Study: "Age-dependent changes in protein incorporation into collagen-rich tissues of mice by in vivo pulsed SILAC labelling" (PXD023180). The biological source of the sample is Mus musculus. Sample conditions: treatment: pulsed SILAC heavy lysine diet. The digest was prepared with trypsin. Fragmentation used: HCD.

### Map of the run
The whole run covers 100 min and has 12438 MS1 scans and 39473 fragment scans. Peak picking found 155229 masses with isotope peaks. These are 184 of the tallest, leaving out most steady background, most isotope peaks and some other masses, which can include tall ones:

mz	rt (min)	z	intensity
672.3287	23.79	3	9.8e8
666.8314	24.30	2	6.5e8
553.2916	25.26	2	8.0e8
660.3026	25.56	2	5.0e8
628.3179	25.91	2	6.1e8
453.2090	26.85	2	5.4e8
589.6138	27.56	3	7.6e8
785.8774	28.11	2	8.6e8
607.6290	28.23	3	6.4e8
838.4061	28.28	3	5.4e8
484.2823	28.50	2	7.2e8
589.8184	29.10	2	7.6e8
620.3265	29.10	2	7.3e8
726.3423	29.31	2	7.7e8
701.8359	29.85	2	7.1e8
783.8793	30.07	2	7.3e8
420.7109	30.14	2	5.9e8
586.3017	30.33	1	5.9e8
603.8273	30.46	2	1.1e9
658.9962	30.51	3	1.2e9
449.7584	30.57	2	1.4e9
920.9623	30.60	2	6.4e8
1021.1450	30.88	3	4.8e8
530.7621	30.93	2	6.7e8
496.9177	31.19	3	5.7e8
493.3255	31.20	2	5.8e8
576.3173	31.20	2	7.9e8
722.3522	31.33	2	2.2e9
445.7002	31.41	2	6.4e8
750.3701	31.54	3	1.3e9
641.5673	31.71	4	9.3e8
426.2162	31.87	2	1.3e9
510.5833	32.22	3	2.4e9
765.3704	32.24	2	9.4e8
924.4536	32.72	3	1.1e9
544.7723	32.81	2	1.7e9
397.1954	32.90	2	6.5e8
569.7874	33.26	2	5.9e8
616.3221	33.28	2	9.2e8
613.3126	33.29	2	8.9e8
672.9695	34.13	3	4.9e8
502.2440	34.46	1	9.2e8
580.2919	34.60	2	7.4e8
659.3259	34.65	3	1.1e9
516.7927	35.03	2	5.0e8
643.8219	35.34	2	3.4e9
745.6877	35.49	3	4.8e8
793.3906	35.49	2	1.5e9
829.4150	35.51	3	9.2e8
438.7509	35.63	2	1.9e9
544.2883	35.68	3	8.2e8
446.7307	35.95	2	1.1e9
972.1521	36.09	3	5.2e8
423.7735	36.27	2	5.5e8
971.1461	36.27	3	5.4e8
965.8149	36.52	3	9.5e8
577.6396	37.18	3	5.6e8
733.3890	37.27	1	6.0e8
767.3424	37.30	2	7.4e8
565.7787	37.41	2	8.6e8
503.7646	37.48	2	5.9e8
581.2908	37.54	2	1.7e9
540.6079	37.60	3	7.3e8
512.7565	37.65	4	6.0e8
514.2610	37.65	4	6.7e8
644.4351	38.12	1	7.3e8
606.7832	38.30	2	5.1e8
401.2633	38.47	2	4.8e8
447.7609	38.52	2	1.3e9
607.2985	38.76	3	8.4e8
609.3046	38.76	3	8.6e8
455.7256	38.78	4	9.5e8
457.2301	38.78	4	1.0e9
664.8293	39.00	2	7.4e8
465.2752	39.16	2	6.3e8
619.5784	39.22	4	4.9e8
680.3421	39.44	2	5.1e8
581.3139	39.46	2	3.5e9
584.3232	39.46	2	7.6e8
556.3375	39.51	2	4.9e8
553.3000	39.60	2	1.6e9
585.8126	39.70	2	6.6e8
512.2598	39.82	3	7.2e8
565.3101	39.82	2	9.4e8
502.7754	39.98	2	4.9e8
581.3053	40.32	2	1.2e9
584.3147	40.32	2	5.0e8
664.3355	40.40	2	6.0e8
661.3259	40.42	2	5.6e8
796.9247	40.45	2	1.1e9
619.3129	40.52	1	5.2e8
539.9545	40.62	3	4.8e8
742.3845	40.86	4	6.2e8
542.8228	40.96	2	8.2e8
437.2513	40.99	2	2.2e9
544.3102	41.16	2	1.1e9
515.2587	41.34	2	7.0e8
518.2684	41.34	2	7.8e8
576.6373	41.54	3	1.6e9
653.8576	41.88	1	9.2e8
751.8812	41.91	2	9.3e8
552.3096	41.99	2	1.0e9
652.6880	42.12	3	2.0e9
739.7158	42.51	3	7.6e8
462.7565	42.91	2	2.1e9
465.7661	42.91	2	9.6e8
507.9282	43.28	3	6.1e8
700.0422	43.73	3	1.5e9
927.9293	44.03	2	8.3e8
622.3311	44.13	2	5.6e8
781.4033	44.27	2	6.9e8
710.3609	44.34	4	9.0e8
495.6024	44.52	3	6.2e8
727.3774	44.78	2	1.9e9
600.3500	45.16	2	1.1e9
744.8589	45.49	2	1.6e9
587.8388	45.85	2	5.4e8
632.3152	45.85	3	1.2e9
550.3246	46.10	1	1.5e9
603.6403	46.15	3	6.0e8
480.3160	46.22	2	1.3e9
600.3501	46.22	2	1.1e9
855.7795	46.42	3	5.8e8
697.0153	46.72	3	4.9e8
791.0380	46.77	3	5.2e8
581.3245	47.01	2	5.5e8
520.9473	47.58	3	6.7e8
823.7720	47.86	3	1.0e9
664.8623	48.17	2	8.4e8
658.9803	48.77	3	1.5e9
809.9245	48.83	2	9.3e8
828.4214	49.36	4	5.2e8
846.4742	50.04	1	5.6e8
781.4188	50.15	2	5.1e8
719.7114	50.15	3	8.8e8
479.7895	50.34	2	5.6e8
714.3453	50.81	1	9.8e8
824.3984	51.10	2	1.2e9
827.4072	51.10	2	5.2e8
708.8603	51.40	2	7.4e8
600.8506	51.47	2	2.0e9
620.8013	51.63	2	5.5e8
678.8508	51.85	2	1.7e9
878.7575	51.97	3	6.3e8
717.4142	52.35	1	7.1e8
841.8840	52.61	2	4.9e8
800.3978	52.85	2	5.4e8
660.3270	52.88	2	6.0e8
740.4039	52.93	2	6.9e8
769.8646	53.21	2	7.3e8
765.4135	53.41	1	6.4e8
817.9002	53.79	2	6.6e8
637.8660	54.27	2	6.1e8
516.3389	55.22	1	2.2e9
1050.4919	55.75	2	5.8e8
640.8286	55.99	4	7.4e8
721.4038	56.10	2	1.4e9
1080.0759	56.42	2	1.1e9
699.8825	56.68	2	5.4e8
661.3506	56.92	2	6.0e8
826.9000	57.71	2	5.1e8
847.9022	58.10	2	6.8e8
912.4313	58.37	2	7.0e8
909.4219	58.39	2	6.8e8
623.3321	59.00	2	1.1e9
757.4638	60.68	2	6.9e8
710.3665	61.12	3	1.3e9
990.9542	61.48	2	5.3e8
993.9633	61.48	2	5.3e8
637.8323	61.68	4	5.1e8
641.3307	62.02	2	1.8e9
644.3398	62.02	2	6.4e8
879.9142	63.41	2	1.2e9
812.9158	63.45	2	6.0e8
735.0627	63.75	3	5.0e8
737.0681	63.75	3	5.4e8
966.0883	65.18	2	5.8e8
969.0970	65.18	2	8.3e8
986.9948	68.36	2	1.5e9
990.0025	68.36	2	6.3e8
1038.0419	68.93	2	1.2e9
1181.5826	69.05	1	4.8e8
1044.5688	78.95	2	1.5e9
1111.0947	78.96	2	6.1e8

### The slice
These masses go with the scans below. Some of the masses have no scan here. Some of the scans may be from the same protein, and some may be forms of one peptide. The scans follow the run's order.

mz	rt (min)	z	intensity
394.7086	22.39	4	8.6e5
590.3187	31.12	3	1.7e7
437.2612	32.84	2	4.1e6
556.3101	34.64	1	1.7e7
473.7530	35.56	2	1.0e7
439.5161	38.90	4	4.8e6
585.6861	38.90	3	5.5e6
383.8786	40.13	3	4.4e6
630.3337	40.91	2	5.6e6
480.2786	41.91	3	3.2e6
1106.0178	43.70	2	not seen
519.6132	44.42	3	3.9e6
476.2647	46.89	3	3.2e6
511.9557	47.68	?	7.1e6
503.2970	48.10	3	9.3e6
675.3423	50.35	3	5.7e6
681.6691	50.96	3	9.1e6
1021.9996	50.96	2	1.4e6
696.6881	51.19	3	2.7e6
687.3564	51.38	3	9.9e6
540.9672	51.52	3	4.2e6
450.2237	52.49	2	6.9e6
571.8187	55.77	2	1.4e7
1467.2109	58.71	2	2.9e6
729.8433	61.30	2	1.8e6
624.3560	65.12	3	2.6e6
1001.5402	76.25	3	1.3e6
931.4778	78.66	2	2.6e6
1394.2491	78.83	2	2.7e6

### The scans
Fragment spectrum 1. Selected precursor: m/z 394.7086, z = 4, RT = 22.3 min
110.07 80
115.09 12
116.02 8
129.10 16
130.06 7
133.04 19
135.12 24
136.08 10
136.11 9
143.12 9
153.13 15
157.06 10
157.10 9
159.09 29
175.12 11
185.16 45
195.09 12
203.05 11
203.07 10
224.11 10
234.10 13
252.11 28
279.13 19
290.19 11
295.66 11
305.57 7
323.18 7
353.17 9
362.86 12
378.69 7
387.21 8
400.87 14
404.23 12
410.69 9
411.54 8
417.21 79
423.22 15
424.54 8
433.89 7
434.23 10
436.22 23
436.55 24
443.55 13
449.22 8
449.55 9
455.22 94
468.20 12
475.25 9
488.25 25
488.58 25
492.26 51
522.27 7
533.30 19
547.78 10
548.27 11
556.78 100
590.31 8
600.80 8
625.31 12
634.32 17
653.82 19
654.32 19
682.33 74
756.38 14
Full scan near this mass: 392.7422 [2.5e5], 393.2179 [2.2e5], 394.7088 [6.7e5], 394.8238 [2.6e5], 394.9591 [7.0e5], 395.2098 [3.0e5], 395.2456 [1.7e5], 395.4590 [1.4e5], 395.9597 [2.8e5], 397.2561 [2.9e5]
Best hit: IVGGHEARPHSRPY
Conf.: 99%
Fragment annotation:
| m/z | ion |
|---|---|
| 556.78 | y(9)^2 |
| 455.22 | y(12)^3 |
| 110.07 | Imm-H |
| 417.21 | y(10)^3 |
| 682.33 | y(12)^2 |
| 492.26 | y(8)^2 |
| 185.16 | a(2) |
| 252.11 | int. GGH |
| 488.58 | y(13)^3 M+1 |
| 488.25 | y(13)^3 |
| 436.55 | y(11)^3 M+1 |
| 436.22 | y(11)^3 |
| 279.13 | y(2) |
| 654.32 | y(11)^2 M+1 |
| 653.82 | y(11)^2 |
| 129.10 | int. VG-CO |
| 756.38 | y(6) |
| 195.09 | int. GH |
| 625.31 | y(10)^2 |
| 548.27 | y(9)-NH3^2 |
| 136.08 | Imm-Y |
| 547.78 | y(9)-H2O^2 |
| 157.10 | int. VG |
| 378.69 | y(6)^2 |
| 522.27 | y(4) |

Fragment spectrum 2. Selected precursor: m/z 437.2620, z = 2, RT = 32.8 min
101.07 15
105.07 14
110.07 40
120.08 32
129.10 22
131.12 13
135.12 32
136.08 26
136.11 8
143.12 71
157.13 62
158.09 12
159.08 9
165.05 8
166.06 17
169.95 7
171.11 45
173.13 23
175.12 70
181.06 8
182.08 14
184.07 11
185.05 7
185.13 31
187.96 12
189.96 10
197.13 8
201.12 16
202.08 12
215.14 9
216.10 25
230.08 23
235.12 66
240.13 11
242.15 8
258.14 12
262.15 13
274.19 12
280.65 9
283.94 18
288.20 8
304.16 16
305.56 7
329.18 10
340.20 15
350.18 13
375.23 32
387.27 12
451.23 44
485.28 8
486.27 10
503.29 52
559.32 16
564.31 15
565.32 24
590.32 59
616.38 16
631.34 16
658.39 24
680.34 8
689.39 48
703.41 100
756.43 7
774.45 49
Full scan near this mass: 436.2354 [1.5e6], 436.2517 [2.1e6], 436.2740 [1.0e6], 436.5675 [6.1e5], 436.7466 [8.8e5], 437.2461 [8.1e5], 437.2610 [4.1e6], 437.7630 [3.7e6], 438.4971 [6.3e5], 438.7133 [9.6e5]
Best hit: VASLQLSR
Conf.: 99%
Fragment annotation:
| m/z | ion |
|---|---|
| 703.41 | y(6) |
| 143.12 | a(2) |
| 175.12 | y(1) |
| 503.29 | y(4) |
| 774.45 | y(7) |
| 171.11 | b(2) |
| 375.23 | y(3) |
| 616.38 | y(5) |
| 101.07 | Imm-Q |
| 262.15 | y(2) |
| 258.14 | b(3) |
| 158.09 | y(1)-NH3 |
| 240.13 | b(3)-H2O |
| 486.27 | y(4)-NH3 |
| 329.18 | int. SLQ |
| 485.28 | y(4)-H2O |
| 756.43 | y(7)-H2O |

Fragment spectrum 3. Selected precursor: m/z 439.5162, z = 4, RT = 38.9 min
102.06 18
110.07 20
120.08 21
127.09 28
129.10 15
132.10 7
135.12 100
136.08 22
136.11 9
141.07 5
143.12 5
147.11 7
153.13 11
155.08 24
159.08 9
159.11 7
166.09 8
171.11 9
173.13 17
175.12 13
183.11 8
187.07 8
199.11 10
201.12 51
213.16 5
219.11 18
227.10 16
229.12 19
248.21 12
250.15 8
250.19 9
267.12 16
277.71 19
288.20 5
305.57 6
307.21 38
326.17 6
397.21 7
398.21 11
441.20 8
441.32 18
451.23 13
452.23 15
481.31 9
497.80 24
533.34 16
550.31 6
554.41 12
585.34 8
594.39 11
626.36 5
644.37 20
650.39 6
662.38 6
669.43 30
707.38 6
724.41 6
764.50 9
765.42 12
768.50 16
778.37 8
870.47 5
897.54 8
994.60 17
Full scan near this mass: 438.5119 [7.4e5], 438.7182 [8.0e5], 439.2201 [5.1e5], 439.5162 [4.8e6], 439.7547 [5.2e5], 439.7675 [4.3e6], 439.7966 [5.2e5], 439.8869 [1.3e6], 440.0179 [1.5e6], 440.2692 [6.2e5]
Best hit: VEGEIK(+6.02)VPEVDIK(+6.02)GPK(+6.02)
Conf.: 99%
Fragment annotation:
| m/z | ion |
|---|---|
| 135.12 | y(1)-H2O |
| 201.12 | a(2) |
| 307.21 | y(3) |
| 669.43 | y(6) |
| 497.80 | y(9)^2 |
| 644.37 | b(6)-H2O |
| 229.12 | b(2) |
| 277.71 | y(5)^2 |
| 441.32 | y(4) |
| 102.06 | Imm-E |
| 994.60 | y(9) |
| 768.50 | y(7) |
| 554.41 | y(5) |
| 153.13 | y(1) |
| 250.19 | y(2) |
| 136.11 | y(1)-NH3 |
| 441.20 | int. PEVD |
| 897.54 | y(8) |
| 326.17 | int. VPE |
| 662.38 | b(6) |

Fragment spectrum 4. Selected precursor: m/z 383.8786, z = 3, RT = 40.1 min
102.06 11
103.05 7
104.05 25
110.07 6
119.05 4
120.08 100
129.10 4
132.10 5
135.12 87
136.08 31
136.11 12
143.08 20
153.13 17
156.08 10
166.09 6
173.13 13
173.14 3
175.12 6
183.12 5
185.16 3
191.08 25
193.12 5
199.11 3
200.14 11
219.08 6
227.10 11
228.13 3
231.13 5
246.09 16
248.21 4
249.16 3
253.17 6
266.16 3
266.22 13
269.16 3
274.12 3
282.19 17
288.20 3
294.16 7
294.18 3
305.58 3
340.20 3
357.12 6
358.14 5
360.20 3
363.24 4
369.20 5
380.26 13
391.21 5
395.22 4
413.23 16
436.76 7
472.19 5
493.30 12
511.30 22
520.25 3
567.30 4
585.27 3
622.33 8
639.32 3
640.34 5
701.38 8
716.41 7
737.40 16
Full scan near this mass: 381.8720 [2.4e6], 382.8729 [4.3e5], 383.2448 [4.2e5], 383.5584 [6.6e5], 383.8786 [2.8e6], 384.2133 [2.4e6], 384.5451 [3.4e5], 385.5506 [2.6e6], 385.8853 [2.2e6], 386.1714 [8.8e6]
Best hit: FK(+6.02)MPEMNIK(+6.02)
Conf.: 99%
Fragment annotation:
| m/z | ion |
|---|---|
| 120.08 | Imm-F |
| 135.12 | y(1)-H2O |
| 104.05 | Imm-M |
| 511.30 | y(4) |
| 153.13 | y(1) |
| 282.19 | b(2) |
| 413.23 | b(3) |
| 737.40 | y(6) |
| 246.09 | int. MN |
| 266.22 | y(2) |
| 380.26 | y(3) |
| 136.11 | y(1)-NH3 |
| 102.06 | Imm-E |
| 227.10 | int. PE |
| 200.14 | int. NI-CO |
| 622.33 | y(5)-H2O |
| 369.20 | y(6)^2 |
| 640.34 | y(5) |
| 472.19 | int. PEMN |
| 358.14 | int. MPE |
| 363.24 | y(3)-NH3 |
| 395.22 | b(3)-H2O |
| 248.21 | y(2)-H2O |
| 266.16 | int. K(+6.02)M |
| 639.32 | b(5) |
| 360.20 | y(6)-H2O^2 |
| 199.11 | int. PE-CO |
| 585.27 | int. PEMNI |
| 228.13 | int. NI |

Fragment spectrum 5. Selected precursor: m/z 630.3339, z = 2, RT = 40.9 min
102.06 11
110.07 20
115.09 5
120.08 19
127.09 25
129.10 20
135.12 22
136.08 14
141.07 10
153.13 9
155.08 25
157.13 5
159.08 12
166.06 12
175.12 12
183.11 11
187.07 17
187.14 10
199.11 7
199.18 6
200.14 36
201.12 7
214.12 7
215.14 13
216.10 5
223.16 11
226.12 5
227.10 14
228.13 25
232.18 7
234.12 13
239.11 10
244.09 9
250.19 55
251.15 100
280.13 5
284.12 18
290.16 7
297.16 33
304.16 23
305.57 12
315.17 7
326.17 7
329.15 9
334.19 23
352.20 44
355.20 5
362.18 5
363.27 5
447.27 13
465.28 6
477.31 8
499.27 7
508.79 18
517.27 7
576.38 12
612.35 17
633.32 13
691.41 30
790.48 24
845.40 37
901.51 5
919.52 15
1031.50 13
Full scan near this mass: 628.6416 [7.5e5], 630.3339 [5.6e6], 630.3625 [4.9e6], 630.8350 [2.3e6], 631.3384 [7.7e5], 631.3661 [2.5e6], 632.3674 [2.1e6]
Best hit: GEGPEVDVNLPK(+6.02)
Conf.: 99%
Fragment annotation:
| m/z | ion |
|---|---|
| 250.19 | y(2) |
| 691.41 | y(6) |
| 790.48 | y(7) |
| 135.12 | y(1)-H2O |
| 508.79 | y(9)^2 |
| 284.12 | int. EGP |
| 187.07 | b(2) |
| 919.52 | y(8) |
| 576.38 | y(5) |
| 159.08 | a(2) |
| 102.06 | Imm-E |
| 153.13 | y(1) |
| 329.15 | int. DVN |
| 244.09 | b(3) |
| 477.31 | y(4) |
| 232.18 | y(2)-H2O |
| 326.17 | int. PEV |
| 901.51 | y(8)-H2O |
| 363.27 | y(3) |
| 216.10 | a(3) |

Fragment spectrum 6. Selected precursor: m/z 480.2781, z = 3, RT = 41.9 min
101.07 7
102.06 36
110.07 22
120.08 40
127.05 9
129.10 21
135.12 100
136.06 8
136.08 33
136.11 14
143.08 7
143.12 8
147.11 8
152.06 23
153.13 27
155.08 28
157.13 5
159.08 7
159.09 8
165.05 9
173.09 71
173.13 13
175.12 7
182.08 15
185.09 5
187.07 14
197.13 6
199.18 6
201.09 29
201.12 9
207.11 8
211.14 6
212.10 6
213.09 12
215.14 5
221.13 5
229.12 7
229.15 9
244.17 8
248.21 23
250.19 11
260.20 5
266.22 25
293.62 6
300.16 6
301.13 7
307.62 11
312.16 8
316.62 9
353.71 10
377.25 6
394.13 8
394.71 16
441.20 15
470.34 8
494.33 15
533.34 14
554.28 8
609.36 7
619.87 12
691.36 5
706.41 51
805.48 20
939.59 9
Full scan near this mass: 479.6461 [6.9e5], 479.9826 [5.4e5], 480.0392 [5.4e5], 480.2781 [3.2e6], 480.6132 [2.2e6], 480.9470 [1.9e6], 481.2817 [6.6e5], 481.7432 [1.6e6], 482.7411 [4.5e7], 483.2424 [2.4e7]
Best hit: AEGEIK(+6.02)VPDVELK(+6.02)
Conf.: 99%
Fragment annotation:
| m/z | ion |
|---|---|
| 135.12 | y(1)-H2O |
| 173.09 | a(2) |
| 706.41 | y(6) |
| 102.06 | Imm-E |
| 201.09 | b(2) |
| 153.13 | y(1) |
| 266.22 | y(2) |
| 248.21 | y(2)-H2O |
| 805.48 | y(7) |
| 441.20 | int. PDVE |
| 494.33 | y(4) |
| 136.11 | y(1)-NH3 |
| 619.87 | y(11)^2 |
| 353.71 | y(6)^2 |
| 939.59 | y(8) |
| 312.16 | int. VPD |
| 554.28 | int. PDVEL |
| 609.36 | y(5) |
| 377.25 | y(3)-H2O |
| 300.16 | int. GEI |

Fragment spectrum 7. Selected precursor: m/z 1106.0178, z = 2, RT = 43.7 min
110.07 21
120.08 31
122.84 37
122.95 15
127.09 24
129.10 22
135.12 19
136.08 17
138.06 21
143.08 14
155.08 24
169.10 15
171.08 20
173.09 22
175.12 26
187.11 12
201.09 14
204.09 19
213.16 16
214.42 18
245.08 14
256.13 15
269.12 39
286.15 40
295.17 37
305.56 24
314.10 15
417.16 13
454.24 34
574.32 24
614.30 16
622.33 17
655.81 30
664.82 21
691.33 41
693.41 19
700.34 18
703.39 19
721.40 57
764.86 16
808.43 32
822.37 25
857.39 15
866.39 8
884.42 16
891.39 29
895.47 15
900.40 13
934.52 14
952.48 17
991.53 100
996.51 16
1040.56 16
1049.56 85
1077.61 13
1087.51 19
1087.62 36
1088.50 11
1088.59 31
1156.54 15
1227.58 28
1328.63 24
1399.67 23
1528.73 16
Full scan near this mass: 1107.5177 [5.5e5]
Best hit: ERPAPAVSSTC(+57.02)ATAEDSSVLY
Conf.: 99%
Fragment annotation:
| m/z | ion |
|---|---|
| 721.40 | b(7) |
| 691.33 | b(14)-H2O^2 |
| 286.15 | b(2) |
| 269.12 | b(2)-NH3 |
| 295.17 | y(2) |
| 454.24 | b(4) |
| 808.43 | b(8) |
| 655.81 | b(13)-H2O^2 |
| 1227.58 | b(12) |
| 822.37 | b(16)^2 |
| 155.08 | int. AT-H2O |
| 1328.63 | b(13) |
| 1399.67 | b(14) |
| 173.09 | int. AT |
| 664.82 | b(13)^2 |
| 693.41 | a(7) |
| 703.39 | b(7)-H2O |
| 700.34 | b(14)^2 |
| 136.08 | Imm-Y |
| 622.33 | b(6) |
| 614.30 | b(12)^2 |
| 213.16 | int. VL |
| 764.86 | b(15)^2 |
| 996.51 | b(10) |
| 1528.73 | b(15) |
| 169.10 | int. PA |
| 1156.54 | b(11) |
| 895.47 | b(9) |
| 201.09 | int. AE |
| 245.08 | int. ED |
| 900.40 | b(18)-H2O^2 |
| 417.16 | int. TAED |
| 187.11 | int. VS |

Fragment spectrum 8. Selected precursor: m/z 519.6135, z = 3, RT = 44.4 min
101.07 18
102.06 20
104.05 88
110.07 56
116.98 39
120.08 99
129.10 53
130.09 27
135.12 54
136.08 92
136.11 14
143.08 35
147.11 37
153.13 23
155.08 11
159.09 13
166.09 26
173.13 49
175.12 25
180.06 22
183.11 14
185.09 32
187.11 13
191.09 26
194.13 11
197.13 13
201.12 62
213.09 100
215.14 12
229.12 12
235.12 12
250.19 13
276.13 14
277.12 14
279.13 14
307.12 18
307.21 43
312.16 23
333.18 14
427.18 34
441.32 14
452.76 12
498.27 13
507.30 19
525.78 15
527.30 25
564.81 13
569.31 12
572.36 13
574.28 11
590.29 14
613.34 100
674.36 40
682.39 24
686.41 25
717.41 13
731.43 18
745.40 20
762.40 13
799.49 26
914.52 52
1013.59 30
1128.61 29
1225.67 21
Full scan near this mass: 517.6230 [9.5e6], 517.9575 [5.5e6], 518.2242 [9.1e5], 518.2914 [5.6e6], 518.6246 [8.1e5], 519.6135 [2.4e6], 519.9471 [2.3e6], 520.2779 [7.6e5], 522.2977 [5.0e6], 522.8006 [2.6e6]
Best hit: ISMPDVDLNMK(+6.02)GPK(+6.02)
Conf.: 99%
Fragment annotation:
| m/z | ion |
|---|---|
| 613.34 | y(11)^2 |
| 104.05 | Imm-M |
| 201.12 | b(2) |
| 135.12 | y(1)-H2O |
| 914.52 | y(8) |
| 173.13 | a(2) |
| 307.21 | y(3) |
| 427.18 | int. PDVD |
| 1013.59 | y(9) |
| 1128.61 | y(10) |
| 799.49 | y(7) |
| 686.41 | y(6) |
| 312.16 | int. PDV |
| 153.13 | y(1) |
| 1225.67 | y(11) |
| 507.30 | y(9)^2 |
| 441.32 | y(4) |
| 136.11 | y(1)-NH3 |
| 183.11 | b(2)-H2O |
| 572.36 | y(5) |
| 250.19 | y(2) |
| 564.81 | y(10)^2 |

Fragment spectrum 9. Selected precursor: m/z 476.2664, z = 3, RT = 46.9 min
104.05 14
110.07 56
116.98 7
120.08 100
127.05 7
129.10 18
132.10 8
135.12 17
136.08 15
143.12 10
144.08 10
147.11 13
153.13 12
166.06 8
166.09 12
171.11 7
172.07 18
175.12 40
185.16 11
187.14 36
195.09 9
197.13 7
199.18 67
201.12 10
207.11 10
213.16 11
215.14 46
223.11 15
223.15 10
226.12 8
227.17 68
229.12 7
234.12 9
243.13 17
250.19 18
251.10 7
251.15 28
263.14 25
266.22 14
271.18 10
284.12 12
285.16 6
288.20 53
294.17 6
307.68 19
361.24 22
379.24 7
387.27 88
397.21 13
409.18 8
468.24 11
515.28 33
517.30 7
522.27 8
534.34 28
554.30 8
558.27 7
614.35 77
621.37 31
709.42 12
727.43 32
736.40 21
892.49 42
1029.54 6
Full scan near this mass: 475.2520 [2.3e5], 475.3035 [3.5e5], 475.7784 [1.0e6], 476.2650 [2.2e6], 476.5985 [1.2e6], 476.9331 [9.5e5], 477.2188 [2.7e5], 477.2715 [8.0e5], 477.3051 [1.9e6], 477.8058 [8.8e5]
Best hit: NGILHGVDSFVIR
Conf.: 99%
Fragment annotation:
| m/z | ion |
|---|---|
| 120.08 | Imm-F |
| 387.27 | y(3) |
| 110.07 | Imm-H |
| 288.20 | y(2) |
| 892.49 | y(8) |
| 175.12 | y(1) |
| 515.28 | y(9)^2 |
| 621.37 | y(5) |
| 534.34 | y(4) |
| 736.40 | y(6) |
| 172.07 | b(2) |
| 144.08 | a(2) |
| 271.18 | y(2)-NH3 |
| 409.18 | int. HGVD |
| 285.16 | b(3) |
| 1029.54 | y(9) |

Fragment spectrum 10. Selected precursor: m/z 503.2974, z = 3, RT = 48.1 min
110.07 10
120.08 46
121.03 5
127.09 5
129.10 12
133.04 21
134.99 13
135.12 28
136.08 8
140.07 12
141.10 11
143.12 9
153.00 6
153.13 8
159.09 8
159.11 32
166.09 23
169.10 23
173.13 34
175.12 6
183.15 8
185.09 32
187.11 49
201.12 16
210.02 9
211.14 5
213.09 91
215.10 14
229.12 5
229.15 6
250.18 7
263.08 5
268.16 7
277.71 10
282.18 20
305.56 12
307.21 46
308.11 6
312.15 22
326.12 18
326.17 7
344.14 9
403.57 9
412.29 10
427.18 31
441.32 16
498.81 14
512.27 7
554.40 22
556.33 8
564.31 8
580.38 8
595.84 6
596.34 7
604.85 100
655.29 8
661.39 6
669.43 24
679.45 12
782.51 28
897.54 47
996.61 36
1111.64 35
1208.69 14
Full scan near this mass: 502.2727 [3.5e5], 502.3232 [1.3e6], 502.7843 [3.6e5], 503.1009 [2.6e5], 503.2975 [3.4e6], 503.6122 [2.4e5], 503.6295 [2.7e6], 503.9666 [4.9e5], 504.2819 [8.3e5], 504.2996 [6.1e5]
Best hit: VSLPDVDLDLK(+6.02)GPK(+6.02)
Conf.: 99%
Fragment annotation:
| m/z | ion |
|---|---|
| 604.85 | y(11)^2 |
| 213.09 | int. PD |
| 187.11 | b(2) |
| 897.54 | y(8) |
| 307.21 | y(3) |
| 996.61 | y(9) |
| 1111.64 | y(10) |
| 173.13 | int. SL-CO |
| 159.11 | a(2) |
| 185.09 | int. PD-CO |
| 427.18 | int. PDVD |
| 135.12 | y(1)-H2O |
| 782.51 | y(7) |
| 669.43 | y(6) |
| 169.10 | b(2)-H2O |
| 554.40 | y(5) |
| 312.15 | int. PDV |
| 282.18 | b(3)-H2O |
| 441.32 | y(4) |
| 201.12 | int. SL |
| 1208.69 | y(11) |
| 498.81 | y(9)^2 |
| 215.10 | int. DV |
| 277.71 | y(5)^2 |
| 344.14 | int. DLD |
| 403.57 | y(11)^3 |
| 153.13 | y(1) |
| 655.29 | int. PDVDLD |
| 556.33 | y(10)^2 |
| 183.15 | int. LP-CO |
| 596.34 | y(11)-H2O^2 M+1 |
| 512.27 | b(5) |
| 326.17 | int. LPD |
| 250.18 | y(2) |
| 595.84 | y(11)-H2O^2 |
| 661.39 | y(12)^2 |
| 211.14 | int. LP |
| 229.12 | int. DL |

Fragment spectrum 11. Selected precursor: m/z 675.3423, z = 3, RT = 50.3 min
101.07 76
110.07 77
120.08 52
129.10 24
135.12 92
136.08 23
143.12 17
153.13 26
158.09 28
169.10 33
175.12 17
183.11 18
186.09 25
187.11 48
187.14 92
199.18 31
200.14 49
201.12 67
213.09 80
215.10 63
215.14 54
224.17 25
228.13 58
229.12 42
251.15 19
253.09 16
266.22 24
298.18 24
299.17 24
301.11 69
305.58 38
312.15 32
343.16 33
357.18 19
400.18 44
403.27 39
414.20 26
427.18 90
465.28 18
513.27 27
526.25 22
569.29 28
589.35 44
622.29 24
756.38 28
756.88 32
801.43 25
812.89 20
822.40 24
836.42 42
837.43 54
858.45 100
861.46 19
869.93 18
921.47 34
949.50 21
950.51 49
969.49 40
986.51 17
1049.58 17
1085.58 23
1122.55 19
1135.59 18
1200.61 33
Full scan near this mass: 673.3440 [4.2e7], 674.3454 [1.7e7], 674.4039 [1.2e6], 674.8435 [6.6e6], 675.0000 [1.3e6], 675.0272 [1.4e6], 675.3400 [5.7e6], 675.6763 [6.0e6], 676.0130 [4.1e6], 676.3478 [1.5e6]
Best hit: VDINAPDVDVQGPDWHLK(+6.02)
Conf.: 99%
Fragment annotation:
| m/z | ion |
|---|---|
| 858.45 | y(7) |
| 135.12 | y(1)-H2O |
| 427.18 | int. PDVD |
| 110.07 | Imm-H |
| 101.07 | Imm-Q |
| 215.10 | b(2) |
| 187.11 | a(2) |
| 589.35 | y(4) |
| 400.18 | int. DVQG |
| 969.49 | y(8)-NH3 |
| 403.27 | y(3) |
| 343.16 | int. DIN |
| 1200.61 | y(10) |
| 312.15 | int. PDV |
| 756.88 | y(13)^2 M+1 |
| 756.38 | y(13)^2 |
| 513.27 | b(5) |
| 153.13 | y(1) |
| 414.20 | int. DINA |
| 801.43 | y(6) |
| 299.17 | int. INA |
| 266.22 | y(2) |
| 1085.58 | y(9) |
| 526.25 | int. PDVDV |
| 986.51 | y(8) |

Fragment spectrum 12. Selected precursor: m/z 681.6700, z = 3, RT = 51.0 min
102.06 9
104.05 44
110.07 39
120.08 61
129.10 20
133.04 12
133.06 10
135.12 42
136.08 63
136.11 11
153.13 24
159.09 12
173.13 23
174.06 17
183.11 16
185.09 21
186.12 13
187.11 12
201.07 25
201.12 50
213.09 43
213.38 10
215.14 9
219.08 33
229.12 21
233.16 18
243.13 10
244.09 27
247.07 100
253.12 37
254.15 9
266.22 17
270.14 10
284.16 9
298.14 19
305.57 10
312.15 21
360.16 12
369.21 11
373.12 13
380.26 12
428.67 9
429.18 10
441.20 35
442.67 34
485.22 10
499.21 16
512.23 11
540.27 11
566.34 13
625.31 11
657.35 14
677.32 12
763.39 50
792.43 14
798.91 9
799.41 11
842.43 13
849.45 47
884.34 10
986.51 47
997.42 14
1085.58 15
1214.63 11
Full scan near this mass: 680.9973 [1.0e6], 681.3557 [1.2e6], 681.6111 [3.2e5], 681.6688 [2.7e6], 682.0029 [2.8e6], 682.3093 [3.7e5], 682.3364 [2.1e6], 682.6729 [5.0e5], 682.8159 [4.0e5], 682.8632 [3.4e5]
Best hit: MDISAPDVEVHGPEWNLK(+6.02)
Conf.: 99%
Fragment annotation:
| m/z | ion |
|---|---|
| 247.07 | b(2) |
| 763.39 | y(13)^2 |
| 849.45 | y(7) |
| 986.51 | y(8) |
| 104.05 | Imm-M |
| 135.12 | y(1)-H2O |
| 110.07 | Imm-H |
| 441.20 | int. PDVE |
| 219.08 | a(2) |
| 153.13 | y(1) |
| 312.15 | int. PDV |
| 266.22 | y(2) |
| 1085.58 | y(9) |
| 657.35 | y(11)^2 |
| 792.43 | y(6) |
| 842.43 | y(15)^2 |
| 566.34 | y(4) |
| 360.16 | b(3) |
| 159.09 | Imm-W |
| 677.32 | int. PDVEVH |
| 380.26 | y(3) |
| 369.21 | int. ISAP |
| 799.41 | y(14)^2 M+1 |
| 540.27 | int. PDVEV |
| 136.11 | y(1)-NH3 |
| 1214.63 | y(10) |
| 429.18 | b(4)-H2O |
| 102.06 | Imm-E |
| 798.91 | y(14)^2 |

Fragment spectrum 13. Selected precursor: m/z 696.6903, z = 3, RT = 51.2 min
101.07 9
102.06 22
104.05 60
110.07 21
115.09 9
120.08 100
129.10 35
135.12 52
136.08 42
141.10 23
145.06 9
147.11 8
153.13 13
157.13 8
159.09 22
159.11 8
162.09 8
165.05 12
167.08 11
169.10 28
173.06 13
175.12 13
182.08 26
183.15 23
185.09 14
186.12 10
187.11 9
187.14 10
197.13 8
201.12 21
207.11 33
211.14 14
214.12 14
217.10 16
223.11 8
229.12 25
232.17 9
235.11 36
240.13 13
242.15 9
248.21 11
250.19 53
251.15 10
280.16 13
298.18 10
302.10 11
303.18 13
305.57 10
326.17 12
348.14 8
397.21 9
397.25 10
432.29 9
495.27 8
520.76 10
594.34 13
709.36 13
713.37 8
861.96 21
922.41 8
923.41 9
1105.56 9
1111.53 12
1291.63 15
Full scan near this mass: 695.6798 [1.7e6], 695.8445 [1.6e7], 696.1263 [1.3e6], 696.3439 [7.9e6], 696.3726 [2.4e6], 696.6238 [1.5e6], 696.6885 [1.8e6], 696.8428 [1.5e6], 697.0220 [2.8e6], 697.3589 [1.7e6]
Best hit: FSMPSLK(+6.02)GEGPELDVNMPK(+6.02)
Conf.: 99%
Fragment annotation:
| m/z | ion |
|---|---|
| 120.08 | Imm-F |
| 104.05 | Imm-M |
| 250.19 | y(2) |
| 135.12 | y(1)-H2O |
| 235.11 | b(2) |
| 207.11 | a(2) |
| 102.06 | Imm-E |
| 861.96 | y(16)^2 |
| 217.10 | b(2)-H2O |
| 1291.63 | y(12) |
| 153.13 | y(1) |
| 594.34 | y(5) |
| 709.36 | y(6) |
| 280.16 | int. PSL-H2O |
| 298.18 | int. PSL |
| 432.29 | int. PSLK(+6.02) |
| 1105.56 | y(10) |
| 397.21 | int. GPEL |
| 232.17 | y(2)-H2O |
| 348.14 | b(3)-H2O |
| 713.37 | y(13)^2 |
| 495.27 | y(4) |

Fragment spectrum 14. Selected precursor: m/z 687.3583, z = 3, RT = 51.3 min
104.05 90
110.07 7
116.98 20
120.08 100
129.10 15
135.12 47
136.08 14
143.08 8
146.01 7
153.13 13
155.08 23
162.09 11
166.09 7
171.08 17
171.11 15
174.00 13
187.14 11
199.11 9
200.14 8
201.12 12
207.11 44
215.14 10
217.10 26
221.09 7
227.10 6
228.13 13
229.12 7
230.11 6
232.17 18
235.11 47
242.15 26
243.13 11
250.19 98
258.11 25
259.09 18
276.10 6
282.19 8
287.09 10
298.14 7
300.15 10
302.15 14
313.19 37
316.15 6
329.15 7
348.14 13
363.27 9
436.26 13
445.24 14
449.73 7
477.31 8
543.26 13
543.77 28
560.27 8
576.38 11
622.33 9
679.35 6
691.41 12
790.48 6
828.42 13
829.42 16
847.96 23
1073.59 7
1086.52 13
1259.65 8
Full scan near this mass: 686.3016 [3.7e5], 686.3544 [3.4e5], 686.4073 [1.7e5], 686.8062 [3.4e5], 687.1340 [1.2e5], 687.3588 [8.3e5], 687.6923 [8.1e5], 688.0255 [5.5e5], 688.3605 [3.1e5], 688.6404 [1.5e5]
Against scan 5, this peptide measures about 800.40 Da heavier. Recurring here: scan 5's y(1), y(2), y(3), y(4), y(5), y(6) and y(7).
Best hit: FSMPGFK(+6.02)GEGPEVDVNLPK(+6.02)
Conf.: 99%
Fragment annotation:
| m/z | ion |
|---|---|
| 120.08 | Imm-F |
| 250.19 | y(2) |
| 104.05 | Imm-M |
| 235.11 | b(2) |
| 135.12 | y(1)-H2O |
| 207.11 | a(2) |
| 217.10 | b(2)-H2O |
| 155.08 | int. PG |
| 847.96 | y(16)^2 |
| 232.17 | y(2)-H2O |
| 302.15 | int. PGF |
| 153.13 | y(1) |
| 436.26 | int. PGFK(+6.02) |
| 348.14 | b(3)-H2O |
| 228.13 | int. NL |
| 201.12 | int. EV-CO |
| 691.41 | y(6) |
| 576.38 | y(5) |
| 363.27 | y(3) |
| 622.33 | int. PGFK(+6.02)GE |
| 199.11 | int. PE-CO |
| 1259.65 | y(12) |
| 282.19 | int. FK(+6.02) |
| 200.14 | int. NL-CO |
| 477.31 | y(4) |
| 229.12 | int. EV |
| 329.15 | int. DVN |
| 1073.59 | y(10) |
| 790.48 | y(7) |
| 227.10 | int. PE |

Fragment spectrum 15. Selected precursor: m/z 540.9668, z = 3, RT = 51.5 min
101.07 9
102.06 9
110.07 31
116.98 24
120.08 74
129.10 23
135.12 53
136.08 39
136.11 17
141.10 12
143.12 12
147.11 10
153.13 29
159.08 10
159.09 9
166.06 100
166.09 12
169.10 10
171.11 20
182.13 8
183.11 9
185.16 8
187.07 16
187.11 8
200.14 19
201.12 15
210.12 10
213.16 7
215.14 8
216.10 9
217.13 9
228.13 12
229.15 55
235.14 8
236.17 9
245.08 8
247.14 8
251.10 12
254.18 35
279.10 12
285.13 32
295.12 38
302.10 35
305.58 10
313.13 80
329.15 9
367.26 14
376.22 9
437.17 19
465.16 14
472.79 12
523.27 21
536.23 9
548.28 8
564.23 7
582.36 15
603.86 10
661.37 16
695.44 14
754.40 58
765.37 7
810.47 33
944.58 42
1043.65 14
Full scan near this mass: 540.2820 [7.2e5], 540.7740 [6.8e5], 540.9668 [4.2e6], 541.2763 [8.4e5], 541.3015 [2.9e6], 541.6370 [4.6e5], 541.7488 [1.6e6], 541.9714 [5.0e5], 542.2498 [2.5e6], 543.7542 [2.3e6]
Best hit: IGEDYVK(+6.02)DLSQLTK(+6.02)
Conf.: 99%
Fragment annotation:
| m/z | ion |
|---|---|
| 754.40 | y(13)^2 |
| 135.12 | y(1)-H2O |
| 944.58 | y(8) |
| 136.08 | Imm-Y |
| 254.18 | y(2) |
| 302.10 | int. GED |
| 810.47 | y(7) |
| 153.13 | y(1) |
| 171.11 | b(2) |
| 136.11 | y(1)-NH3 |
| 661.37 | y(11)^2 |
| 582.36 | y(5) |
| 1043.65 | y(9) |
| 367.26 | y(3) |
| 465.16 | int. GEDY |
| 695.44 | y(6) |
| 143.12 | a(2) |
| 472.79 | y(8)^2 |
| 603.86 | y(10)^2 |
| 101.07 | Imm-Q |
| 236.17 | y(2)-H2O |
| 102.06 | Imm-E |

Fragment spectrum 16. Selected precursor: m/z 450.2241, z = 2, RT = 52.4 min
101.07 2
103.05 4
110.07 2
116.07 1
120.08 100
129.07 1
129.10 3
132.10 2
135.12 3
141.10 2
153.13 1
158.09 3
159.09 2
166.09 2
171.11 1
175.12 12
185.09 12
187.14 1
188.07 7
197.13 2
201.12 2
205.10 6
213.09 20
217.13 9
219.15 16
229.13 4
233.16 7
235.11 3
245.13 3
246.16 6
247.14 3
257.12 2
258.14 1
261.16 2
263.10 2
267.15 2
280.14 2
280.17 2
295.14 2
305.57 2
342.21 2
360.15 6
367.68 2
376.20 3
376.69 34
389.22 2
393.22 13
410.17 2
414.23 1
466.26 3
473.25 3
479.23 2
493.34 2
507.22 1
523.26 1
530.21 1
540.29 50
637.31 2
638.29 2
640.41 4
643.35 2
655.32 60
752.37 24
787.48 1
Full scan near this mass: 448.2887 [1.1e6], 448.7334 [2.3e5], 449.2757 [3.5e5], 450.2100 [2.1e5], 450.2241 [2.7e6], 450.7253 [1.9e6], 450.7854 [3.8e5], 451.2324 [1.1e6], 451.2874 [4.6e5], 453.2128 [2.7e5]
Best hit: FPDFFAR
Conf.: 99%
Fragment annotation:
| m/z | ion |
|---|---|
| 120.08 | Imm-F |
| 655.32 | y(5) |
| 540.29 | y(4) |
| 376.69 | y(6)^2 |
| 752.37 | y(6) |
| 213.09 | int. PD |
| 393.22 | y(3) |
| 175.12 | y(1) |
| 185.09 | int. PD-CO |
| 217.13 | a(2) |
| 360.15 | b(3) |
| 246.16 | y(2) |
| 229.13 | y(2)-NH3 |
| 245.13 | b(2) |
| 376.20 | y(3)-NH3 |
| 235.11 | int. DF-CO |
| 158.09 | y(1)-NH3 |
| 263.10 | int. DF |
| 638.29 | y(5)-NH3 |
| 295.14 | int. FF |
| 367.68 | y(6)-H2O^2 |
| 267.15 | int. FF-CO |
| 410.17 | int. DFF |
| 479.23 | a(4) |
| 637.31 | y(5)-H2O |
| 507.22 | b(4) |
| 523.26 | y(4)-NH3 |

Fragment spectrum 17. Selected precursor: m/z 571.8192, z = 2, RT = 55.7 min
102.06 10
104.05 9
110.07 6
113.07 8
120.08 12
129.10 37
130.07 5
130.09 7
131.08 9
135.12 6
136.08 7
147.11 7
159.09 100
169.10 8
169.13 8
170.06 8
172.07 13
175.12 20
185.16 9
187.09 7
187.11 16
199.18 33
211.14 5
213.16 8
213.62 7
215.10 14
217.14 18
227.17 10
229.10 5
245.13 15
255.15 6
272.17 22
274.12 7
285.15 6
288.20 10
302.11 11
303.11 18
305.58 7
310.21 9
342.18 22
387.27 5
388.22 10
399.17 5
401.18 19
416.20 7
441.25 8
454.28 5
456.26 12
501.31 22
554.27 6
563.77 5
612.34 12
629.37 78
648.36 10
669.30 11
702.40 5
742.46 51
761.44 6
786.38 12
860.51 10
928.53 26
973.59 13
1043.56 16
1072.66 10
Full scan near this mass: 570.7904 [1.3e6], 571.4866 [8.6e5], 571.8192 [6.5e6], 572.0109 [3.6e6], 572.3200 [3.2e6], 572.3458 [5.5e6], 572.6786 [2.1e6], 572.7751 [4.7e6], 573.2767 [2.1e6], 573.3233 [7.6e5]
Best hit: VDWIQNVLR
Conf.: 99%
Fragment annotation:
| m/z | ion |
|---|---|
| 159.09 | Imm-W |
| 629.37 | y(5) |
| 742.46 | y(6) |
| 928.53 | y(7) |
| 501.31 | y(4) |
| 175.12 | y(1) |
| 401.18 | b(3) |
| 187.11 | a(2) |
| 1043.56 | y(8) |
| 215.10 | b(2) |
| 456.26 | y(7)-NH3^2 |
| 612.34 | y(5)-NH3 |
| 302.11 | int. DW |
| 288.20 | y(2) |
| 185.16 | int. VL-CO |
| 213.16 | int. VL |
| 274.12 | int. DW-CO |
| 387.27 | y(3) |

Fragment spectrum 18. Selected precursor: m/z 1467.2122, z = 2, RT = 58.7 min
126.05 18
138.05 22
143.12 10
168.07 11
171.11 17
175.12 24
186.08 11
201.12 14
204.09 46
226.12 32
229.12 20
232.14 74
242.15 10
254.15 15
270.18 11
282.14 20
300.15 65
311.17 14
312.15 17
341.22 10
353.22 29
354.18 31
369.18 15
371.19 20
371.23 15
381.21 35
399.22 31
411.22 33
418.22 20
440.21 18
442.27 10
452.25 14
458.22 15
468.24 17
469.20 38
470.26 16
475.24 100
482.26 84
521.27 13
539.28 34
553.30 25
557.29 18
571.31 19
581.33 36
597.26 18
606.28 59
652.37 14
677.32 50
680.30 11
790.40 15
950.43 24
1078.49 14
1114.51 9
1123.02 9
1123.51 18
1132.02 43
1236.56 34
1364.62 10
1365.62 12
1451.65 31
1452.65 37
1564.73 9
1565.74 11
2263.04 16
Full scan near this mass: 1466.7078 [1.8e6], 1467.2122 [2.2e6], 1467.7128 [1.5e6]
Best hit: EVAVASLPQQDQTLSQGTQC(+57.02)LAMGWGR picked at isotope +2
Conf.: 35%
Competing matches: EVAVASLPQQDQ(+0.98)TLSQGTQC(+57.02)LAMGWGR picked at isotope +1 (20%); EVAVASLPQ(+0.98)QDQTLSQGTQC(+57.02)LAMGWGR picked at isotope +1 (20%); EVAVASLPQQ(+0.98)DQTLSQGTQC(+57.02)LAMGWGR picked at isotope +1 (20%)
Fragment annotation under the best match:
| m/z | ion |
|---|---|
| 475.24 | y(4) |
| 232.14 | y(2) |
| 300.15 | b(3) |
| 606.28 | y(5) |
| 677.32 | y(6) |
| 469.20 | int. PQQD |
| 1452.65 | y(13) M+1 |
| 381.21 | b(4)-H2O |
| 1236.56 | y(11) |
| 539.28 | b(6)-H2O |
| 226.12 | int. PQ |
| 354.18 | int. PQQ |
| 1451.65 | y(13) |
| 399.22 | b(4) |
| 175.12 | y(1) |
| 950.43 | y(8) |
| 282.14 | b(3)-H2O |
| 418.22 | y(3) |
| 229.12 | b(2) |
| 597.26 | int. PQQDQ |
| 1123.51 | y(20)-NH3^2 M+1 |
| 557.29 | b(6) |
| 171.11 | int. VA |
| 470.26 | b(5) |
| 458.22 | int. DQTL |
| 371.23 | a(4) |
| 790.40 | y(7) |
| 452.25 | b(5)-H2O |
| 652.37 | b(7)-H2O |
| 201.12 | a(2) |
| 1078.49 | y(9) |
| 1365.62 | y(12) M+1 |
| 270.18 | int. VAV |
| 1565.74 | y(14) M+1 |
| 242.15 | int. AVA |
| 341.22 | int. VAVA |
| 1364.62 | y(12) |
| 442.27 | a(5) |
| 143.12 | int. VA-CO |
| 1564.73 | y(14) |
| 1123.02 | y(20)-NH3^2 |

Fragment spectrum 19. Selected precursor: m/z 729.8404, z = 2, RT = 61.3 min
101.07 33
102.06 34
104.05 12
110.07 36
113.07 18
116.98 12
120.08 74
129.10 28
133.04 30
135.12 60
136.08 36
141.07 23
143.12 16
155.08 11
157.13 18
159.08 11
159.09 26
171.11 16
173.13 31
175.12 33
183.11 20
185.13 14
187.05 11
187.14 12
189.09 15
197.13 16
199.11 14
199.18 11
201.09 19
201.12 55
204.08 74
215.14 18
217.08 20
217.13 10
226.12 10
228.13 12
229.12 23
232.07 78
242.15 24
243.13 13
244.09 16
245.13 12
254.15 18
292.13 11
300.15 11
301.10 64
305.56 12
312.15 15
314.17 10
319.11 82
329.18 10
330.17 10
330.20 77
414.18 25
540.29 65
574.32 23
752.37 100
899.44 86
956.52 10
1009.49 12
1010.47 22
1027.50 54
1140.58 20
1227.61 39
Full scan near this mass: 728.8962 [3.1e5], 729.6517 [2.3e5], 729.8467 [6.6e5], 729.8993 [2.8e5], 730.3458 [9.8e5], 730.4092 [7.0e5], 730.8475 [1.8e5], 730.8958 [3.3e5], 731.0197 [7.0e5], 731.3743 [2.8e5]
Relative to scan 16, the neutral mass is about 559.23 Da heavier. Recurring here: scan 16's y(1), y(4) and y(6).
Best hit: C(+57.02)ASLQFPDFFAR
Conf.: 90%
Fragment annotation:
| m/z | ion |
|---|---|
| 752.37 | y(6) |
| 899.44 | y(7) |
| 319.11 | b(3) |
| 232.07 | b(2) |
| 120.08 | Imm-F |
| 204.08 | a(2) |
| 540.29 | y(4) |
| 301.10 | b(3)-H2O |
| 201.12 | int. SL |
| 1027.50 | y(8) |
| 1227.61 | y(10) |
| 101.07 | Imm-Q |
| 175.12 | y(1) |
| 173.13 | int. SL-CO |
| 133.04 | a(1) |
| 414.18 | b(4)-H2O |
| 242.15 | int. LQ |
| 141.07 | int. AS-H2O |
| 1010.47 | y(8)-NH3 |
| 183.11 | int. SL-H2O |
| 1140.58 | y(9) |
| 1009.49 | y(8)-H2O |
| 245.13 | int. FP |
| 159.08 | int. AS |
| 217.13 | int. FP-CO |
| 329.18 | int. SLQ |

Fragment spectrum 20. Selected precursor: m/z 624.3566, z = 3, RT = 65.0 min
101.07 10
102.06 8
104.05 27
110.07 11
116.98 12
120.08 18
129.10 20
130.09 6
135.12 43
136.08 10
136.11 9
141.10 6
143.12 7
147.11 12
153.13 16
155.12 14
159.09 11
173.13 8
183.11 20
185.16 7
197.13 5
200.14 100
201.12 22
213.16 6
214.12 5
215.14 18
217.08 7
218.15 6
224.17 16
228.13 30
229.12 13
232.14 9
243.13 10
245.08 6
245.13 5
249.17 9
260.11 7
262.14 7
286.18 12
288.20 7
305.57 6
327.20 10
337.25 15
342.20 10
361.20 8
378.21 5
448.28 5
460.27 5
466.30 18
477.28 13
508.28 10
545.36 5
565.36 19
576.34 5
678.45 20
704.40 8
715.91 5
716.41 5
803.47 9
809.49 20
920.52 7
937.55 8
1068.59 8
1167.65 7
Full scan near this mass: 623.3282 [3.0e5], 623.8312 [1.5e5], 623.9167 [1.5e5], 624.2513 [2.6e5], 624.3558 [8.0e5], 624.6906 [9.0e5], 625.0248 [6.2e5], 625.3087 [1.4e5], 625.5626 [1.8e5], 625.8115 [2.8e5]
Best hit: NLVNK(+6.02)EVMQMLVELAK(+6.02)
Conf.: 99%
Fragment annotation:
| m/z | ion |
|---|---|
| 200.14 | a(2) |
| 135.12 | y(1)-H2O |
| 228.13 | b(2) |
| 104.05 | Imm-M |
| 201.12 | int. EV-CO |
| 678.45 | y(6) |
| 809.49 | y(7) |
| 565.36 | y(5) |
| 215.14 | int. EL-CO |
| 466.30 | y(4) |
| 224.17 | y(2) |
| 153.13 | y(1) |
| 337.25 | y(3) |
| 477.28 | int. VNK(+6.02)E |
| 229.12 | int. EV |
| 327.20 | b(3) |
| 243.13 | int. EL |
| 342.20 | int. LVE |
| 101.07 | Imm-Q |
| 249.17 | int. NK(+6.02) |
| 136.11 | y(1)-NH3 |
| 803.47 | b(7) |
| 1068.59 | y(9) |
| 937.55 | y(8) |
| 102.06 | Imm-E |
| 704.40 | b(6) |
| 260.11 | int. MQ |
| 1167.65 | y(10) |
| 920.52 | y(8)-NH3 |
| 185.16 | int. LV-CO |
| 213.16 | int. LV |
| 378.21 | int. NK(+6.02)E |
| 460.27 | y(8)-H2O^2 |
| 245.13 | int. ML |
| 214.12 | int. VN |
| 716.41 | y(12)^2 M+1 |
| 715.91 | y(12)^2 |
| 448.28 | y(4)-H2O |

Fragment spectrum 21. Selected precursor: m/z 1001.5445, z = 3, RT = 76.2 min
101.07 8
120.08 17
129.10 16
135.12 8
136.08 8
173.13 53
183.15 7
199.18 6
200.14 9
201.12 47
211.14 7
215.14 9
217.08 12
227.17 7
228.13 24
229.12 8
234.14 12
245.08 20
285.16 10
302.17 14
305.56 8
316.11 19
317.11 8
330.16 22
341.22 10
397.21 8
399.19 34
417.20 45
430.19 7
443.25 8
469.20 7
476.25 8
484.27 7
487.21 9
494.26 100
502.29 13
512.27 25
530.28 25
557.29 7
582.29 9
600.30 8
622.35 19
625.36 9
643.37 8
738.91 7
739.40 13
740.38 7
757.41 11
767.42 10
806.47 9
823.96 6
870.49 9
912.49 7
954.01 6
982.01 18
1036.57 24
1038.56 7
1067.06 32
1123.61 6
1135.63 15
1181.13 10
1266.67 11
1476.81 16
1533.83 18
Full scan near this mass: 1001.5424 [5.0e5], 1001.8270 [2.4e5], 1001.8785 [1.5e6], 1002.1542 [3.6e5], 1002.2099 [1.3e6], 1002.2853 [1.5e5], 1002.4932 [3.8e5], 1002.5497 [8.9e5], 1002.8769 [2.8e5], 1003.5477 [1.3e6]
Best hit: SITDIINIGIGGSDLGPLMVTEALKPYSK
Conf.: 99%
Fragment annotation:
| m/z | ion |
|---|---|
| 494.26 | y(4) |
| 173.13 | a(2) |
| 201.12 | b(2) |
| 417.20 | b(4) |
| 399.19 | b(4)-H2O |
| 1067.06 | y(21)^2 |
| 530.28 | b(5) |
| 512.27 | b(5)-H2O |
| 1036.57 | y(9) |
| 228.13 | int. IN |
| 330.16 | int. ITD |
| 622.35 | y(5) |
| 1533.83 | y(14) |
| 982.01 | y(19)^2 |
| 129.10 | y(1)-H2O |
| 1476.81 | y(13) |
| 1135.63 | y(10) |
| 302.17 | b(3) |
| 502.29 | a(5) |
| 739.40 | b(7)-H2O |
| 234.14 | y(2) |
| 217.08 | int. TD |
| 757.41 | b(7) |
| 1266.67 | y(11) |
| 767.42 | y(14)^2 |
| 341.22 | int. IIN |
| 285.16 | int. NIG |
| 870.49 | b(8) |
| 806.47 | y(7) |
| 200.14 | int. IN-CO |
| 625.36 | b(6)-H2O |
| 215.14 | int. IT |
| 229.12 | int. DI |
| 136.08 | Imm-Y |
| 443.25 | int. ITDI |
| 643.37 | b(6) |
| 476.25 | y(4)-H2O |
| 397.21 | y(3) |
| 317.11 | int. GGSD |
| 1038.56 | y(20)^2 |
| 738.91 | y(13)^2 |
| 740.38 | b(7)-NH3 |
| 211.14 | int. PL |
| 227.17 | int. II |
| 183.15 | int. PL-CO |
| 1123.61 | y(22)^2 |
| 199.18 | int. II-CO |
| 823.96 | y(15)^2 |

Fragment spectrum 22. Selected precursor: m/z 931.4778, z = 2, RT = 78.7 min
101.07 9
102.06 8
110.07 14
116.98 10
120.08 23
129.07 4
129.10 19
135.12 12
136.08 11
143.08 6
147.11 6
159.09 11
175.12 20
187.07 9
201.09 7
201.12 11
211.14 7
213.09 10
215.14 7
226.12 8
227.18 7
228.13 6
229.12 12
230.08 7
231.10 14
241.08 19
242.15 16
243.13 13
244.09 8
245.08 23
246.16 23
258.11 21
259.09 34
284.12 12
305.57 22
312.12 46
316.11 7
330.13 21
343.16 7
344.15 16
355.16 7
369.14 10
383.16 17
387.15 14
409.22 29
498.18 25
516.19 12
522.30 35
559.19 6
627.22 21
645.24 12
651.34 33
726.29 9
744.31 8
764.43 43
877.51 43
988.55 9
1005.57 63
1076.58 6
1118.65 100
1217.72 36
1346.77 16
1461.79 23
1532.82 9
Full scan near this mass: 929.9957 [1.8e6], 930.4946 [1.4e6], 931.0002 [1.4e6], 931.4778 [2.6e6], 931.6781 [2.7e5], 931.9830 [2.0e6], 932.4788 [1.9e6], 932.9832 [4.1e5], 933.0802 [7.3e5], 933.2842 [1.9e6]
Best hit: EEAADEVLQILELYAR
Conf.: 99%
Fragment annotation:
| m/z | ion |
|---|---|
| 1118.65 | y(9) |
| 1005.57 | y(8) |
| 312.12 | b(3)-H2O |
| 877.51 | y(7) |
| 764.43 | y(6) |
| 1217.72 | y(10) |
| 522.30 | y(4) |
| 259.09 | b(2) |
| 651.34 | y(5) |
| 409.22 | y(3) |
| 498.18 | b(5)-H2O |
| 1461.79 | y(12) |
| 245.08 | int. DE |
| 246.16 | y(2) |
| 627.22 | b(6)-H2O |
| 258.11 | int. AAD |
| 330.13 | b(3) |
| 175.12 | y(1) |
| 241.08 | b(2)-H2O |
| 383.16 | b(4)-H2O |
| 1346.77 | y(11) |
| 242.15 | int. LQ |
| 344.15 | int. DEV |
| 387.15 | int. EAAD |
| 231.10 | a(2) |
| 243.13 | int. LE |
| 645.24 | b(6) |
| 516.19 | b(5) |
| 229.12 | int. EV |
| 201.12 | int. EV-CO |
| 136.08 | Imm-Y |
| 101.07 | Imm-Q |
| 187.07 | int. AD |
| 1532.82 | y(13) |
| 726.29 | b(7)-H2O |
| 988.55 | y(8)-NH3 |
| 102.06 | a(1) |
| 744.31 | b(7) |
| 215.14 | int. LE-CO |
| 316.11 | int. ADE |
| 201.09 | int. EA |
| 227.18 | int. IL |
| 143.08 | int. AA |

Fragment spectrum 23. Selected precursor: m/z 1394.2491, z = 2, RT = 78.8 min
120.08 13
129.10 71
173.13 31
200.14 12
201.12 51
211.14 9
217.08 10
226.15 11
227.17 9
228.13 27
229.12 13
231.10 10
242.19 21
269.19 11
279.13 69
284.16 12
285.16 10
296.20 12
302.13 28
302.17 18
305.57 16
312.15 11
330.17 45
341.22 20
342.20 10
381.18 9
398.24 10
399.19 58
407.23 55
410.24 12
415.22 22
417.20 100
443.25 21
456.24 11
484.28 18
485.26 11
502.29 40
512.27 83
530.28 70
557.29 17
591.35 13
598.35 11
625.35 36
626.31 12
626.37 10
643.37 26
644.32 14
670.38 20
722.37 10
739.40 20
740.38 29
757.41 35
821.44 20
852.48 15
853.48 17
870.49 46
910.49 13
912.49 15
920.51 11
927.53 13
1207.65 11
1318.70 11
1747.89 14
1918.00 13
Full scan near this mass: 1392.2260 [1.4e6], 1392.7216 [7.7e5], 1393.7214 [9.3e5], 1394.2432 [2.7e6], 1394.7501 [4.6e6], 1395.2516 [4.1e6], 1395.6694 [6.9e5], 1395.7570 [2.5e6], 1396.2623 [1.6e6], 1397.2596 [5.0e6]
Relative to scan 21, the neutral mass is about 215.13 Da lighter. Shared peaks include scan 21's b(2), b(3), b(4), b(5), b(6), b(7) and b(8). Moved by the same mass: that scan's y(4) to 279.13 (y(2) here), y(5) to 407.23 (y(3) here), y(7) to 591.35 (y(5) here), y(9) to 821.44 (y(7) here), y(10) to 920.51 (y(8) here).
Best hit: SITDIINIGIGGSDLGPLMVTEALKPY
Conf.: 99%
Fragment annotation:
| m/z | ion |
|---|---|
| 417.20 | b(4) |
| 512.27 | b(5)-H2O |
| 530.28 | b(5) |
| 279.13 | y(2) |
| 399.19 | b(4)-H2O |
| 407.23 | y(3) |
| 201.12 | b(2) |
| 870.49 | b(8) |
| 330.17 | int. ITD |
| 502.29 | a(5) |
| 625.35 | b(6)-H2O |
| 757.41 | b(7) |
| 173.13 | a(2) |
| 740.38 | b(7)-NH3 |
| 302.13 | int. TEA |
| 228.13 | int. IN |
| 643.37 | b(6) |
| 415.22 | int. TEAL |
| 443.25 | int. ITDI |
| 242.19 | int. LK |
| 739.40 | b(7)-H2O |
| 821.44 | y(7) |
| 341.22 | int. IIN |
| 302.17 | b(3) |
| 852.48 | b(8)-H2O |
| 1747.89 | y(17) |
| 591.35 | y(5) |
| 229.12 | int. DI |
| 1918.00 | y(19) |
| 910.49 | b(9)-NH3 |
| 284.16 | b(3)-H2O |
| 200.14 | int. IN-CO |
| 456.24 | int. DIIN |
| 920.51 | y(8) |
| 226.15 | int. KP |
| 312.15 | int. ITD-H2O |
| 1318.70 | y(12) |
| 217.08 | int. TD |
| 285.16 | int. NIG |
| 231.10 | int. TE |
| 398.24 | int. INIG |
| 342.20 | int. DII |
| 227.17 | int. II |
| 211.14 | int. PL |

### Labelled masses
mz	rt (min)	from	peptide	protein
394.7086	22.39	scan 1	IVGGHEARPHSRPY	Prtn3
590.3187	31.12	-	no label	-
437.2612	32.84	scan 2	VASLQLSR	Prtn3
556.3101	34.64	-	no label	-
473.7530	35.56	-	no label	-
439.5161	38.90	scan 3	VEGEIK(+6.02)VPEVDIK(+6.02)GPK(+6.02)	Ahnak
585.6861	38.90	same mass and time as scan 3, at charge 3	VEGEIK(+6.02)VPEVDIK(+6.02)GPK(+6.02)	Ahnak
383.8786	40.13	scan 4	FK(+6.02)MPEMNIK(+6.02)	Ahnak
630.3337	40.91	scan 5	GEGPEVDVNLPK(+6.02)	Ahnak
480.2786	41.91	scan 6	AEGEIK(+6.02)VPDVELK(+6.02)	Ahnak
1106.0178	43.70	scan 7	ERPAPAVSSTC(+57.02)ATAEDSSVLY	Eprs1
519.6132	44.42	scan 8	ISMPDVDLNMK(+6.02)GPK(+6.02)	Ahnak
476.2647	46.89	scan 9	NGILHGVDSFVIR	Prtn3
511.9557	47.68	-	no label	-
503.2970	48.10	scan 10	VSLPDVDLDLK(+6.02)GPK(+6.02)	Ahnak
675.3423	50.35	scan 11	VDINAPDVDVQGPDWHLK(+6.02)	Ahnak
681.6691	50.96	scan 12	MDISAPDVEVHGPEWNLK(+6.02)	Ahnak
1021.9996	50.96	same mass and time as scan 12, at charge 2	MDISAPDVEVHGPEWNLK(+6.02)	Ahnak
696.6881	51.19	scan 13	FSMPSLK(+6.02)GEGPELDVNMPK(+6.02)	Ahnak
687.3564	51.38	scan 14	FSMPGFK(+6.02)GEGPEVDVNLPK(+6.02)	Ahnak
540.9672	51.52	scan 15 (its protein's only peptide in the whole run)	IGEDYVK(+6.02)DLSQLTK(+6.02)	Pygl (rests on one peptide)
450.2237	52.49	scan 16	FPDFFAR	Prtn3
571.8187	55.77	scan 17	VDWIQNVLR	Prtn3
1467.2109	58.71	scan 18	EVAVASLPQQDQTLSQGTQC(+57.02)LAMGWGR picked at isotope +2 (uncertain)	Prtn3
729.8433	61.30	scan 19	C(+57.02)ASLQFPDFFAR	Prtn3
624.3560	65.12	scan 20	NLVNK(+6.02)EVMQMLVELAK(+6.02)	Gpi
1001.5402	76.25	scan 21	SITDIINIGIGGSDLGPLMVTEALKPYSK	Gpi
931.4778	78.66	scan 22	EEAADEVLQILELYAR	Eprs1
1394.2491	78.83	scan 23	SITDIINIGIGGSDLGPLMVTEALKPY	Gpi

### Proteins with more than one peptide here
- Scans 1, 2, 9, 16, 17, 18 and 19: 7 peptides of Myeloblastin (Prtn3, Q61096). These scans cover residues 30-51, 135-161, 212-224, 226-237 and 242-250 of its 254 residues.
- Scans 3, 4, 5, 6, 8, 10, 11, 12, 13 and 14: 10 peptides of AHNAK nucleoprotein (Ahnak, E9Q616). These scans cover residues 616-633, 842-854, 1005-1023, 1066-1079, 1194-1207, 1308-1316, 2478-2495, 2590-2605 and 2886-2904 of its 5656 residues.
- Scans 7 and 22: 2 peptides of Bifunctional glutamate/proline--tRNA ligase (Eprs1, Q8CGC7). These scans cover residues 734-754 and 1180-1195 of its 1512 residues.
- Scans 20, 21 and 23: 3 peptides of Glucose-6-phosphate isomerase (Gpi, P06745). These scans cover residues 58-73 and 148-176 of its 558 residues.